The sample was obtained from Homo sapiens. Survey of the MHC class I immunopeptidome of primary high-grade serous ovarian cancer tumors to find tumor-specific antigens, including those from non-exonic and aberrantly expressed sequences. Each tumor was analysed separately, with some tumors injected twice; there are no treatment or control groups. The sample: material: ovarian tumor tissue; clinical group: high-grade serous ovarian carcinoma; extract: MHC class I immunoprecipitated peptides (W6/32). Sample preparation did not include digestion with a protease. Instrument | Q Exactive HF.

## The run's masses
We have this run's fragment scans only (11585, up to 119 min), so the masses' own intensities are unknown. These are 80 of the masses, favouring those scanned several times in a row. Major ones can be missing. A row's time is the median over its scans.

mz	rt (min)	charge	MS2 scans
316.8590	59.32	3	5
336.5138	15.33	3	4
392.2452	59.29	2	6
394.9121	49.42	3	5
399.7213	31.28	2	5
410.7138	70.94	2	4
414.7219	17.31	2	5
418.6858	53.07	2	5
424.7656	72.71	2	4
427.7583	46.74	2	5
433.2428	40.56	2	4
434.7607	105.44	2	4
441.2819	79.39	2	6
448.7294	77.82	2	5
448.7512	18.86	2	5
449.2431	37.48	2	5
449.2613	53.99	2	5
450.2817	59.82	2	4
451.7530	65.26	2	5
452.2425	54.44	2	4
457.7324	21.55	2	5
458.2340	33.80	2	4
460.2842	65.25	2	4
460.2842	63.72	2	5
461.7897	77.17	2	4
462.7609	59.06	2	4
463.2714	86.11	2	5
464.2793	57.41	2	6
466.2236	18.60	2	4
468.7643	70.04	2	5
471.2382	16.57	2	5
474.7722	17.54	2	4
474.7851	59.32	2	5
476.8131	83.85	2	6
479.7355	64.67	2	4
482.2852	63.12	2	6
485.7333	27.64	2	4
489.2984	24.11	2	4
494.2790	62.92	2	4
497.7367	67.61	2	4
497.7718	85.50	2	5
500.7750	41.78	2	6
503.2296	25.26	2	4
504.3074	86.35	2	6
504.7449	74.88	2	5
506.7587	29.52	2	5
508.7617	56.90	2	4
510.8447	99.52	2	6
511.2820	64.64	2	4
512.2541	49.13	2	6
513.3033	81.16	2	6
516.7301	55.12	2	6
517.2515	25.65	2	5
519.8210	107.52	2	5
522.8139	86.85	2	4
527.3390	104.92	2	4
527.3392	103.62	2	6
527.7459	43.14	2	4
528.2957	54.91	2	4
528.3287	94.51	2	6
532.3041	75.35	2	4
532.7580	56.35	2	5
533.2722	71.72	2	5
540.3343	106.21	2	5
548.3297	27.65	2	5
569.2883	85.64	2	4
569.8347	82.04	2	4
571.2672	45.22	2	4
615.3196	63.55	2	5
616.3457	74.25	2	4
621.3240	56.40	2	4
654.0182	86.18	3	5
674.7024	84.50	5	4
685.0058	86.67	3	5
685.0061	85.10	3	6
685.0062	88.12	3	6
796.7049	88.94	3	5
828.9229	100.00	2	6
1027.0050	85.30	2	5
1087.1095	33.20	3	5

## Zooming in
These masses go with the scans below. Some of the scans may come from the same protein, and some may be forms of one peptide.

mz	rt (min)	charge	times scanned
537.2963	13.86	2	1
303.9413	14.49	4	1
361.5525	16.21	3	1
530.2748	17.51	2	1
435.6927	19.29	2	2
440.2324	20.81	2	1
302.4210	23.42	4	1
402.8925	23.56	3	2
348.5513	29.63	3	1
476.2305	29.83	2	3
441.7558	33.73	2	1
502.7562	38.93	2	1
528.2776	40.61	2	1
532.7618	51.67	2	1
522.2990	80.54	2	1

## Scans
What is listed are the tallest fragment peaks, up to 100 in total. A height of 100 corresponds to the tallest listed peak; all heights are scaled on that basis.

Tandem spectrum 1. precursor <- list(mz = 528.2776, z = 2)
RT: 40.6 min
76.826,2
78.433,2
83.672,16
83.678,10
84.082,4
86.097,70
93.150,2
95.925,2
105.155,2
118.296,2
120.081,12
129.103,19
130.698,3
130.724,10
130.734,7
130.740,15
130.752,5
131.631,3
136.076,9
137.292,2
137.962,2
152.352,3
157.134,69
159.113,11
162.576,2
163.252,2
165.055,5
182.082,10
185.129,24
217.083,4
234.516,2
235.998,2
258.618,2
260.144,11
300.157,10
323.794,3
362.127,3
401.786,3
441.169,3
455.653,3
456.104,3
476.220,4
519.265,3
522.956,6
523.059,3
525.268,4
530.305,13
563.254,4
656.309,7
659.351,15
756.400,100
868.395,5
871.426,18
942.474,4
Ion assignments: 530.305 is y(4) | 659.351 is y(5) | 756.400 is y(6) | 871.426 is y(7) | 942.474 is y(8) | 185.129 is b(2) | 300.157 is b(3) | 157.134 is a(2) | 86.097 is Imm-L/I
Matches: {"LADPENRQL": 0.95}
From: Beta-1-syntrophin (SNTB1, Q13884)

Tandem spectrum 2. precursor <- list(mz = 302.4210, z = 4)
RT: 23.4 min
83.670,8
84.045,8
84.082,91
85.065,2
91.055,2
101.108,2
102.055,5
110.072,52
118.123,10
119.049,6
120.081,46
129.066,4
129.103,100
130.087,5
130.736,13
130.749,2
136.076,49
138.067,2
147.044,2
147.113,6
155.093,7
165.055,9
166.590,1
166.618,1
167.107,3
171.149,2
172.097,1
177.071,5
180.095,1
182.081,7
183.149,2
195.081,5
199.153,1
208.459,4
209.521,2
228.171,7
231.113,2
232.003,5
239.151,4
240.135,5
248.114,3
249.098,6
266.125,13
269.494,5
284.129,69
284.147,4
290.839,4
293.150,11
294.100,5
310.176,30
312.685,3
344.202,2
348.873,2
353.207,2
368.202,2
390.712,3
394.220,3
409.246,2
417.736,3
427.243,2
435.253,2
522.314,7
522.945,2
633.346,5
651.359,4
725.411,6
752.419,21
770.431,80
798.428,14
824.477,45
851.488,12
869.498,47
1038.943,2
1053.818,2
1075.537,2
Ion assignments: 182.081 is y(1) | 310.176 is y(2) | 409.246 is y(3) | 266.125 is b(2) | 394.220 is b(3) | 522.314 is b(4) | 651.359 is b(5) | 798.428 is b(6) | 293.150 is y(2)-17 | 248.114 is b(2)-18 | 249.098 is b(2)-17 | 633.346 is b(5)-18 | 390.712 is b(6)-18(2+) | 770.431 is a(6) | 84.045 is Imm-E-18 | 84.082 is Imm-K-17 | 101.108 is Imm-K | 102.055 is Imm-E | 110.072 is Imm-H | 120.081 is Imm-F | 136.076 is Imm-Y
Matches: {"HQKKEFVKY": 0.99}
From: Programmed cell death protein 10 (PDCD10, Q9BUL8)

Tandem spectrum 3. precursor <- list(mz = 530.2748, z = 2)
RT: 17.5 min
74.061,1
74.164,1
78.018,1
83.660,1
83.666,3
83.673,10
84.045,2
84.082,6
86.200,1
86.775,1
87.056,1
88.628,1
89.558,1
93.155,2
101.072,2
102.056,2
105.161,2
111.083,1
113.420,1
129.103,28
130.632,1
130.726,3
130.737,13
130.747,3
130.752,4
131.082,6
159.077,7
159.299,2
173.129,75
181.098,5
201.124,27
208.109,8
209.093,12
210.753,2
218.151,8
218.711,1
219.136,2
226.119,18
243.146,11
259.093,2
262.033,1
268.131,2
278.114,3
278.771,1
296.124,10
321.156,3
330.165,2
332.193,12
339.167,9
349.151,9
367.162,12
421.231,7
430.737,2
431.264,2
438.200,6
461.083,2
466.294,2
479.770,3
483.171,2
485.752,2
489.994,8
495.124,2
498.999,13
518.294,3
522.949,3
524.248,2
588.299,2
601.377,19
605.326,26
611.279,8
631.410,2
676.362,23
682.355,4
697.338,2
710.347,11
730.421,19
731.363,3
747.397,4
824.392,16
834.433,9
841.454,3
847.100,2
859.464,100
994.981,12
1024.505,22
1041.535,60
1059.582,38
Ion assignments: 218.151 is y(2) | 332.193 is y(3) | 431.264 is y(4) | 518.294 is y(5) | 605.326 is y(6) | 676.362 is y(7) | 747.397 is y(8) | 834.433 is y(9) | 226.119 is b(2) | 485.752 is b(10)(2+) | 201.124 is y(2)-17 | 588.299 is y(6)-17 | 208.109 is b(2)-18 | 209.093 is b(2)-17 | 296.124 is b(3)-17 | 367.162 is b(4)-17 | 438.200 is b(5)-17 | 524.248 is b(6)-18 | 611.279 is b(7)-18 | 710.347 is b(8)-18 | 824.392 is b(9)-18 | 101.072 is a(1) | 84.045 is Imm-Q-17 | 84.082 is Imm-K-17 | 87.056 is Imm-N
Matches: {"QPSAASSVNKA": 0.99}
From: Rho family-interacting cell polarization regulator 1 (RIPOR1, Q6ZS17)

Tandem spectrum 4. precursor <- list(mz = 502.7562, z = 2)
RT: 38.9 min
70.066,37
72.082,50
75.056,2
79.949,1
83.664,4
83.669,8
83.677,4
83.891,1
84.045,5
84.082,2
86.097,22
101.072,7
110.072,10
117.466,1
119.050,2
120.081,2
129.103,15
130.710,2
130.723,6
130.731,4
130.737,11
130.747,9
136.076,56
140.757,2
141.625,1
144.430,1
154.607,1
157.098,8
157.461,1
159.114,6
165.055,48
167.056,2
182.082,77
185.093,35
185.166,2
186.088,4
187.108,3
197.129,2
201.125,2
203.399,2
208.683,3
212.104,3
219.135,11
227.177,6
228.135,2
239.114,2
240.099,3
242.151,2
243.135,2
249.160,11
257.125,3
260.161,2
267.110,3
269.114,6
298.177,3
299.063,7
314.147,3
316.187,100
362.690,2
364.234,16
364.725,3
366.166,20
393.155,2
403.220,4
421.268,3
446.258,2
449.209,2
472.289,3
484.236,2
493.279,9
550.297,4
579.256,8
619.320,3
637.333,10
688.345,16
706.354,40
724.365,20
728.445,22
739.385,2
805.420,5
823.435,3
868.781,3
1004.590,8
Ion assignments: 182.082 is y(1) | 227.177 is b(2) | 364.234 is b(3) | 493.279 is b(4) | 550.297 is b(5) | 637.333 is b(6) | 724.365 is b(7) | 362.690 is b(7)(2+) | 823.435 is b(8) | 619.320 is b(6)-18 | 706.354 is b(7)-18 | 805.420 is b(8)-18 | 403.220 is b(8)-18(2+) | 72.082 is Imm-V | 84.045 is Imm-E-18 | 86.097 is Imm-L/I | 110.072 is Imm-H | 136.076 is Imm-Y
Matches: {"IIHEGSSVY": 0.99}
From: E3 ubiquitin-protein ligase MARCHF9 (MARCHF9, Q86YJ5)

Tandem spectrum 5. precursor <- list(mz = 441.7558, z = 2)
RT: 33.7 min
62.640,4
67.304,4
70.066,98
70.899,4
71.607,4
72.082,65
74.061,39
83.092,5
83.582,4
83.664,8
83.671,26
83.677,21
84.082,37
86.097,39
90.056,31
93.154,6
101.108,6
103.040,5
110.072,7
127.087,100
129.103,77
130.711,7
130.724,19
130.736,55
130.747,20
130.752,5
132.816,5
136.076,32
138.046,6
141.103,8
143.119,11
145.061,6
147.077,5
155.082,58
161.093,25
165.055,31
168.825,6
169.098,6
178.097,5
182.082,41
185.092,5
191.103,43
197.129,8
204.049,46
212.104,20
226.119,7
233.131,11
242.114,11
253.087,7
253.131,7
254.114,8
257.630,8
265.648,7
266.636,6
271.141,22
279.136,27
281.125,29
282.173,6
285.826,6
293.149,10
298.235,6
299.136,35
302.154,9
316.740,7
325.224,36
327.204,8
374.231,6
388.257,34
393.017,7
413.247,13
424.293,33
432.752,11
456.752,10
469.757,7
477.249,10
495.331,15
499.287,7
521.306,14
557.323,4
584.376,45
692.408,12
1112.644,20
Ion assignments: 90.056 is y(1) | 161.093 is y(2) | 388.257 is y(4) | 584.376 is y(6) | 413.247 is y(9)(2+) | 155.082 is b(2) | 212.104 is b(3) | 299.136 is b(4) | 327.204 is y(7)-18(2+) | 281.125 is b(4)-18 | 477.249 is b(6)-18 | 127.087 is a(2) | 271.141 is a(4) | 432.752 is parent-18(2+) | 242.114 is internal PGS | 325.224 is internal PVK | 424.293 is internal PVKV | 495.331 is internal PVKVA | 70.066 is Imm-P | 72.082 is Imm-V | 84.082 is Imm-K-17 | 101.108 is Imm-K
Matches: {"GPGSPVKVAA": 0.99}
From: Homeobox protein SIX5 (SIX5, Q8N196)

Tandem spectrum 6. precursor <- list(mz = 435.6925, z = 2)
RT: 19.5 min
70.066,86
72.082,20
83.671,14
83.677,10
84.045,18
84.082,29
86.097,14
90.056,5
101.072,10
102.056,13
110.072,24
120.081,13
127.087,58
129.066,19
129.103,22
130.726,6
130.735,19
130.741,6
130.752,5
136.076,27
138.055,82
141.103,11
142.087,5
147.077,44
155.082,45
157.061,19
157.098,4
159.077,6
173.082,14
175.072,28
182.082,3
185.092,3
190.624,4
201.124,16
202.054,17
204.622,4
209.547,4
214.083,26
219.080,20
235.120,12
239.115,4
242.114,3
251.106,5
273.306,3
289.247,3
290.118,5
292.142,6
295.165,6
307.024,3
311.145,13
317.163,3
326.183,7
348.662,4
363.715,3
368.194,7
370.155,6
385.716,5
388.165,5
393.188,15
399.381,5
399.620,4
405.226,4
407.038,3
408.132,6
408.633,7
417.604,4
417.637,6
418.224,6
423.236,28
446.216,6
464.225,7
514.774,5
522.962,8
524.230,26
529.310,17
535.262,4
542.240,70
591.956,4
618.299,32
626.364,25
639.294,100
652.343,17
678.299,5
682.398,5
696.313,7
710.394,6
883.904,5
Ion assignments: 251.106 is y(2) | 388.165 is y(3) | 542.240 is y(5) | 639.294 is y(6) | 696.313 is y(7) | 348.662 is y(7)(2+) | 175.072 is b(2) | 370.155 is y(3)-18 | 524.230 is y(5)-18 | 311.145 is y(6)-18(2+) | 678.299 is y(7)-18 | 157.061 is b(2)-18 | 214.083 is b(3)-18 | 147.077 is a(2) | 242.114 is internal SGP | 292.142 is internal PGH | 393.188 is internal PGHT | 70.066 is Imm-P | 110.072 is Imm-H
Matches: {"SSGPPGHTM": 0.98}
From: Protein NDRG2 (NDRG2, Q9UN36)

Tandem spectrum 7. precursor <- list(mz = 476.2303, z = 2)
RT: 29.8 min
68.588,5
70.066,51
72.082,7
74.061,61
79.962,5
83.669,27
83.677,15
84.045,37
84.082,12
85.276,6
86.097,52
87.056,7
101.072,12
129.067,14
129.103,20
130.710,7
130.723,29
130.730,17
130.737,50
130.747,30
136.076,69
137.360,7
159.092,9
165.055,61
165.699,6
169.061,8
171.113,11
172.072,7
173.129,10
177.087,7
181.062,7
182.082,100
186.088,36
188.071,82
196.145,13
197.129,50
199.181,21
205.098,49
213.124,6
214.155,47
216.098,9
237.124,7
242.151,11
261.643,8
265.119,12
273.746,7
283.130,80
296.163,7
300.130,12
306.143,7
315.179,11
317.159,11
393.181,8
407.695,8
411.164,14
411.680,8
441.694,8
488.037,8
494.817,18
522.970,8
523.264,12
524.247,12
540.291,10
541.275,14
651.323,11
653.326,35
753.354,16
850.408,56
Ion assignments: 182.082 is y(1) | 283.130 is y(2) | 242.151 is b(2) | 541.275 is b(6) | 265.119 is y(2)-18 | 393.181 is y(3)-18 | 296.163 is b(3)-17 | 523.264 is b(6)-18 | 524.247 is b(6)-17 | 651.323 is b(7)-18 | 753.354 is b(8)-17 | 101.072 is a(1) | 214.155 is a(2) | 300.130 is internal NGQ | 74.061 is Imm-T | 84.045 is Imm-Q-17 | 86.097 is Imm-L/I | 87.056 is Imm-N | 136.076 is Imm-Y
Matches: {"QIAGNGQTY": 0.85}
From: Transformation/transcription domain-associated protein (TRRAP, Q9Y4A5)

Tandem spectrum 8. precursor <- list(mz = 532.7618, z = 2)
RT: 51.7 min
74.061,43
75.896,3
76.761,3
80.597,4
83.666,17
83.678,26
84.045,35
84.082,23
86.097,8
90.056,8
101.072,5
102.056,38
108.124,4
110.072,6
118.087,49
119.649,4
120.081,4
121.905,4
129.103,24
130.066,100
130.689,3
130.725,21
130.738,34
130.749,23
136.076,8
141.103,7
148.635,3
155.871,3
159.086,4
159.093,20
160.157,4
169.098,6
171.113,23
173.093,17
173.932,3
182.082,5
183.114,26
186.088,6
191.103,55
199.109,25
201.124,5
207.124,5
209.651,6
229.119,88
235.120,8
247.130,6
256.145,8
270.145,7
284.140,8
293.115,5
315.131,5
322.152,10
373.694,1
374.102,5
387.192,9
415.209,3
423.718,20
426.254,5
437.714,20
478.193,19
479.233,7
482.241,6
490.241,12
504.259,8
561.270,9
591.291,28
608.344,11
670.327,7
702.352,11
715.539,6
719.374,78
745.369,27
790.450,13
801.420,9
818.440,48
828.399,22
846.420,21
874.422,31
Ion assignments: 90.056 is y(1) | 191.103 is y(2) | 561.270 is y(5) | 482.241 is y(9)(2+) | 199.109 is b(2) | 270.145 is b(3) | 504.259 is b(5) | 591.291 is b(6) | 874.422 is b(8) | 437.714 is b(8)(2+) | 173.093 is y(2)-18 | 670.327 is b(7)-18 | 479.233 is b(9)-18(2+) | 74.061 is a(1) | 171.113 is a(2) | 322.152 is internal PHS | 490.241 is internal PAPHS | 110.072 is Imm-H | 159.093 is Imm-W
Matches: {"TPAPHSPWTA": 0.99}
From: N-acetylglucosamine-6-sulfatase (GNS, P15586)

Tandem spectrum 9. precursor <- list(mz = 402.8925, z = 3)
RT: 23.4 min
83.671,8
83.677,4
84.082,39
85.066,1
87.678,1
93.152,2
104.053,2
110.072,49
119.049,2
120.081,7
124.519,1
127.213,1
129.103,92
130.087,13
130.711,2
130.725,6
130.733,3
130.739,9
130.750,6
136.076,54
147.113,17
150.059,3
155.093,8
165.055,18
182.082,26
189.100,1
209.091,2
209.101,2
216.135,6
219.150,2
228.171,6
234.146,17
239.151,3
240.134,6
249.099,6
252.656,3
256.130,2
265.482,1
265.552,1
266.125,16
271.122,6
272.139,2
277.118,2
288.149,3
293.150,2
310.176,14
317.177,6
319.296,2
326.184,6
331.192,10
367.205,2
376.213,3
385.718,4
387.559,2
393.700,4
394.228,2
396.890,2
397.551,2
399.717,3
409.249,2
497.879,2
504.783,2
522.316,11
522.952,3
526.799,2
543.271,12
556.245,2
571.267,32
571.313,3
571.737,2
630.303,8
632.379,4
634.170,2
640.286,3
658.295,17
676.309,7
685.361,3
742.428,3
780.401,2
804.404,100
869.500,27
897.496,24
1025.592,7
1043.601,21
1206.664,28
The same neutral mass as scan 2, in a different charge state and at about the same time. Shared peaks include that scan's b(2), b(4), y(1), y(2) and y(3).
Ion assignments: 182.082 is y(1) | 310.176 is y(2) | 409.249 is y(3) | 685.361 is y(5) | 266.125 is b(2) | 522.316 is b(4) | 326.184 is b(5)(2+) | 399.717 is b(6)(2+) | 897.496 is b(7) | 1025.592 is b(8) | 293.150 is y(2)-17 | 526.799 is y(8)-17(2+) | 249.099 is b(2)-17 | 376.213 is b(3)-18 | 189.100 is b(3)-17(2+) | 252.656 is b(4)-18(2+) | 317.177 is b(5)-18(2+) | 504.783 is b(8)-17(2+) | 869.500 is a(7) | 396.890 is parent-18(3+) | 1206.664 is parent | 84.082 is Imm-K-17 | 110.072 is Imm-H | 120.081 is Imm-F | 136.076 is Imm-Y
Matches: {"HQKKEFVKY": 0.99}
From: Programmed cell death protein 10 (PDCD10, Q9BUL8)

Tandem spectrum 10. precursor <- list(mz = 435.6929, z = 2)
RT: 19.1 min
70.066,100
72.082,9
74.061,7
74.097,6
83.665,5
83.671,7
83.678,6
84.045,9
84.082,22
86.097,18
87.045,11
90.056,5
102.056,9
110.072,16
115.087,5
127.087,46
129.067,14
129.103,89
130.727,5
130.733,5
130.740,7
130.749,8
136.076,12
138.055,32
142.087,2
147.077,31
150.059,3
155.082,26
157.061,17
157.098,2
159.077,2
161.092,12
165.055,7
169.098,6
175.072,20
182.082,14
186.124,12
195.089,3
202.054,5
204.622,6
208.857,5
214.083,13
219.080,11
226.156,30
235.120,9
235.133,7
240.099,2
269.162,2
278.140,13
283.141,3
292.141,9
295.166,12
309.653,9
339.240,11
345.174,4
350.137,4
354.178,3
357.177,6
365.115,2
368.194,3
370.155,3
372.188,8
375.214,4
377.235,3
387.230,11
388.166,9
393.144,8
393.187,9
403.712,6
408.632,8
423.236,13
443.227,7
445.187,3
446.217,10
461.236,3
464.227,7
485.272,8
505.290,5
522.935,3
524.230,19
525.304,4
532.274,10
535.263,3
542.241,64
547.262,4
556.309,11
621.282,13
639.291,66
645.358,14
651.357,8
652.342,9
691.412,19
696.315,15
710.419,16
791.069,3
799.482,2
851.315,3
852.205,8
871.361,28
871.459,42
The same precursor as scan 6 and at about the same time. Shared peaks include scan 6's b(2), y(3), y(5), y(6) and y(7).
Ion assignments: 150.059 is y(1) | 388.166 is y(3) | 445.187 is y(4) | 542.241 is y(5) | 639.291 is y(6) | 696.315 is y(7) | 175.072 is b(2) | 370.155 is y(3)-18 | 524.230 is y(5)-18 | 621.282 is y(6)-18 | 157.061 is b(2)-18 | 214.083 is b(3)-18 | 147.077 is a(2) | 292.141 is internal PGH | 393.187 is internal PGHT | 70.066 is Imm-P | 74.061 is Imm-T | 110.072 is Imm-H
Matches: {"SSGPPGHTM": 0.99}
From: Protein NDRG2 (NDRG2, Q9UN36)

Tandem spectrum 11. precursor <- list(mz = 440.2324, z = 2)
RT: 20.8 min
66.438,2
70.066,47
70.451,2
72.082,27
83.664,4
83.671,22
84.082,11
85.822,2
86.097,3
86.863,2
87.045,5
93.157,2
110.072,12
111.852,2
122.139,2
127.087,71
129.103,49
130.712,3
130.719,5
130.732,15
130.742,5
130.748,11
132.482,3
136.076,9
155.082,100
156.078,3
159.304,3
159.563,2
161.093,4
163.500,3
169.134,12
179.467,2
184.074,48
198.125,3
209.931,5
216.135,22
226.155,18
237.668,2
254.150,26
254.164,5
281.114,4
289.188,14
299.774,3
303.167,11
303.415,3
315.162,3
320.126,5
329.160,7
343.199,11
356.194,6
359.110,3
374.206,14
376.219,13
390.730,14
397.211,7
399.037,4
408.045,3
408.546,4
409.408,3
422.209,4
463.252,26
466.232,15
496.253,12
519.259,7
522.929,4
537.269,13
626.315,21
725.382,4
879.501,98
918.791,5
Ion assignments: 161.093 is y(2) | 289.188 is y(3) | 376.219 is y(4) | 463.252 is y(5) | 626.315 is y(6) | 725.382 is y(7) | 155.082 is b(2) | 254.150 is b(3) | 127.087 is a(2) | 226.155 is a(3) | 198.125 is internal SK-18 | 216.135 is internal SK | 303.167 is internal SSK | 374.206 is internal SSKA | 466.232 is internal YSSK | 70.066 is Imm-P | 72.082 is Imm-V | 84.082 is Imm-K-17 | 136.076 is Imm-Y
Matches: {"GPVYSSKAA": 0.99}
From: Adenylosuccinate synthetase isozyme 2 (ADSS2, P30520)

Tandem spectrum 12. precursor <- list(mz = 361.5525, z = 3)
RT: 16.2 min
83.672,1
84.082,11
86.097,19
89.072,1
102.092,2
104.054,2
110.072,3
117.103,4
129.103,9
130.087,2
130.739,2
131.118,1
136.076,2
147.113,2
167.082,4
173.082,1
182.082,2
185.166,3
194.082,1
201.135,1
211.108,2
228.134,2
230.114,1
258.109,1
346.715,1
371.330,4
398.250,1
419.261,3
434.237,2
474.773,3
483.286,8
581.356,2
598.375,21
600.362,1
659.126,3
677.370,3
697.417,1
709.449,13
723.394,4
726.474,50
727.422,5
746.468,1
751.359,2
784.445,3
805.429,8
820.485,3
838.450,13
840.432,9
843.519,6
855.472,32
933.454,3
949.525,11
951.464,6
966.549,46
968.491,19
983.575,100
Ion assignments: 147.113 is y(1) | 726.474 is y(6) | 983.575 is y(8) | 228.134 is b(2) | 129.103 is y(1)-18 | 130.087 is y(1)-17 | 709.449 is y(6)-17 | 419.261 is y(7)-18(2+) | 966.549 is y(8)-17 | 483.286 is y(8)-18(2+) | 211.108 is b(2)-17 | 230.114 is internal QE-28 | 258.109 is internal QE | 84.082 is Imm-K-17
Matches: {"VQEPRVRAK": 0.95}
From: Plexin-A3 (PLXNA3, P51805)

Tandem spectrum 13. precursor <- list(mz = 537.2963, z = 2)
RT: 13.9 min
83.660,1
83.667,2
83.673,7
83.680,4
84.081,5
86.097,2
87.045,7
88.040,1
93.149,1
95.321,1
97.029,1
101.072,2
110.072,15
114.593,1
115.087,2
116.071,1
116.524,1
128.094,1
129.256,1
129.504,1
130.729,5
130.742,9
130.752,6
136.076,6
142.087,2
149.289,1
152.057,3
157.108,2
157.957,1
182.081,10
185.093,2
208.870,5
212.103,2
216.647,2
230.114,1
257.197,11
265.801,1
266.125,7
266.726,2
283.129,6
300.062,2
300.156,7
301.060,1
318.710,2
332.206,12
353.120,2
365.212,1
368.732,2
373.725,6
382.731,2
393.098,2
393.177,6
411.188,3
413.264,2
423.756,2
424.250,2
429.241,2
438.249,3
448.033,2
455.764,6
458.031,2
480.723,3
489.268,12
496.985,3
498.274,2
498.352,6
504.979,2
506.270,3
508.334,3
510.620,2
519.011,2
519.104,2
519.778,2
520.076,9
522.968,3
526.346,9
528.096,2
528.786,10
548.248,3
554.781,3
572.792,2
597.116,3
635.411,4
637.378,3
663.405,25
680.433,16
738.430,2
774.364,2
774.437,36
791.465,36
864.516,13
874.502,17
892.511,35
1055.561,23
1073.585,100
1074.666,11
Ion assignments: 182.081 is y(1) | 283.129 is y(2) | 411.188 is y(3) | 548.248 is y(4) | 413.264 is b(3) | 526.346 is b(4) | 663.405 is b(5) | 332.206 is b(5)(2+) | 791.465 is b(6) | 892.511 is b(7) | 393.177 is y(3)-18 | 508.334 is b(4)-18 | 774.437 is b(6)-17 | 874.502 is b(7)-18 | 438.249 is b(7)-17(2+) | 498.352 is a(4) | 635.411 is a(5) | 864.516 is a(7) | 528.786 is parent-17(2+) | 1073.585 is parent | 84.081 is Imm-K-17 | 86.097 is Imm-L/I | 101.072 is Imm-Q | 110.072 is Imm-H | 136.076 is Imm-Y
Matches: {"RQKIHQTY": 0.99}
From: Serine/threonine-protein phosphatase 4 regulatory subunit 3B (PPP4R3B, Q5MIZ7) (or a close relative)

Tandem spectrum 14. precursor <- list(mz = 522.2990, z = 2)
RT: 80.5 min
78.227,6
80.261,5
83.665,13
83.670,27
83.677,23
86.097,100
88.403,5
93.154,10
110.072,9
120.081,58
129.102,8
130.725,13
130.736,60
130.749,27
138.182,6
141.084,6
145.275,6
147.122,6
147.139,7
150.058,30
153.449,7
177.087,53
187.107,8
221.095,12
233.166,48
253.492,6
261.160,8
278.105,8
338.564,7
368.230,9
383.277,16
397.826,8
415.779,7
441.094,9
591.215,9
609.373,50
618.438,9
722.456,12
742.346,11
Ion assignments: 150.058 is y(1) | 221.095 is y(2) | 383.277 is b(3) | 609.373 is b(5) | 722.456 is b(6) | 86.097 is Imm-L/I
Matches: {"RIIPEITAM": 0.99}
From: DNA topoisomerase 2-beta (TOP2B, Q02880)

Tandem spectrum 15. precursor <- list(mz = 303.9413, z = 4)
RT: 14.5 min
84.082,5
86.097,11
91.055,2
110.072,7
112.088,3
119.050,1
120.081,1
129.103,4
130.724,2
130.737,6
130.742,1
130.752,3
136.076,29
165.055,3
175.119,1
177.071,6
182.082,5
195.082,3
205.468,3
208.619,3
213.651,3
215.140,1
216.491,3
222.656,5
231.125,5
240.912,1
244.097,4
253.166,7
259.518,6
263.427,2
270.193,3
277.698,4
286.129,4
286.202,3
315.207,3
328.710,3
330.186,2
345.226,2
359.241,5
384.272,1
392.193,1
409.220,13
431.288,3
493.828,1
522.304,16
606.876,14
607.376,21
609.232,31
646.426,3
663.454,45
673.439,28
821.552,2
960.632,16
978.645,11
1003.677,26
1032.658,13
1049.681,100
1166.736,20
Ion assignments: 182.082 is y(1) | 409.220 is y(3) | 522.304 is y(4) | 330.186 is y(5)(2+) | 270.193 is b(2) | 213.651 is b(3)(2+) | 277.698 is b(4)(2+) | 960.632 is b(7) | 392.193 is y(3)-17 | 253.166 is b(2)-17 | 673.439 is b(5)-18 | 606.876 is parent(2+) | 84.082 is Imm-K-17 | 86.097 is Imm-L/I | 110.072 is Imm-H | 112.088 is Imm-R-17 | 136.076 is Imm-Y
Matches: {"RLRKHLRAY": 0.99}
From: C-X-C motif chemokine 16 (CXCL16, Q9H2A7)

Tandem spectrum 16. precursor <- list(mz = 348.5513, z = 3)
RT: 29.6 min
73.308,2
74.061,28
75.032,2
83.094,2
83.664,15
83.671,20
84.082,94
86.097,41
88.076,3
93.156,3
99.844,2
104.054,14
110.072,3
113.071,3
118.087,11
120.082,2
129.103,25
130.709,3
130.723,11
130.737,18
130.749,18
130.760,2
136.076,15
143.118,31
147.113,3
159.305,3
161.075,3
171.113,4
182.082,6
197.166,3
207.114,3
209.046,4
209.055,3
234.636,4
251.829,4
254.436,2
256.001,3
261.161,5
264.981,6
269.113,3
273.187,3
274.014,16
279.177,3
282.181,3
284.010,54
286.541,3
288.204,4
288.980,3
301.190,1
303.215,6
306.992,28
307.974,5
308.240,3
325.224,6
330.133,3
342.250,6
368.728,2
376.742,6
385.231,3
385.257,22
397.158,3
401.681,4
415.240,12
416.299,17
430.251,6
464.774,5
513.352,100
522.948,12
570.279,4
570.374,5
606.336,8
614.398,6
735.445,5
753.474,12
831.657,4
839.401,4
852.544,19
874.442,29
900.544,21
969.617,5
Ion assignments: 147.113 is y(1) | 74.061 is y(1)(2+) | 303.215 is y(2) | 416.299 is y(3) | 513.352 is y(4) | 614.398 is y(5) | 430.251 is b(4) | 129.103 is y(1)-18 | 282.181 is b(3)-17 | 207.114 is b(4)-17(2+) | 84.082 is Imm-K-17 | 86.097 is Imm-L/I | 104.054 is Imm-M
Matches: {"KLGMTPIRK": 0.99}
From: Structural maintenance of chromosomes flexible hinge domain-containing protein 1 (SMCHD1, A6NHR9)

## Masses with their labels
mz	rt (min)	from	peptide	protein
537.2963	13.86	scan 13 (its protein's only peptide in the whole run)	RQKIHQTY	PPP4R3B (or a close relative) (rests on one peptide)
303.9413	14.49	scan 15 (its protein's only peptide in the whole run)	RLRKHLRAY	CXCL16 (rests on one peptide)
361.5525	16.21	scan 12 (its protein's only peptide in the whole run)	VQEPRVRAK	PLXNA3 (rests on one peptide)
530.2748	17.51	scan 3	QPSAASSVNKA	RIPOR1
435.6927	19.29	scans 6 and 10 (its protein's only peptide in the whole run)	SSGPPGHTM	NDRG2 (rests on one peptide)
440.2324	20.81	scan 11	GPVYSSKAA	ADSS2
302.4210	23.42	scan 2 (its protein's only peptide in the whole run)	HQKKEFVKY	PDCD10 (rests on one peptide)
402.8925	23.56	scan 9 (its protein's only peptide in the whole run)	HQKKEFVKY	PDCD10 (rests on one peptide)
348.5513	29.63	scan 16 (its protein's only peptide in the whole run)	KLGMTPIRK	SMCHD1 (rests on one peptide)
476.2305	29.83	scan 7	QIAGNGQTY	TRRAP
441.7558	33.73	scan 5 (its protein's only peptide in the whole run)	GPGSPVKVAA	SIX5 (rests on one peptide)
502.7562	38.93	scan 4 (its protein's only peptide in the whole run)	IIHEGSSVY	MARCHF9 (rests on one peptide)
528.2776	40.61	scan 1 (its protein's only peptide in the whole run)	LADPENRQL	SNTB1 (rests on one peptide)
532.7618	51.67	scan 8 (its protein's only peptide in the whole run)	TPAPHSPWTA	GNS (rests on one peptide)
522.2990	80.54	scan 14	RIIPEITAM	TOP2B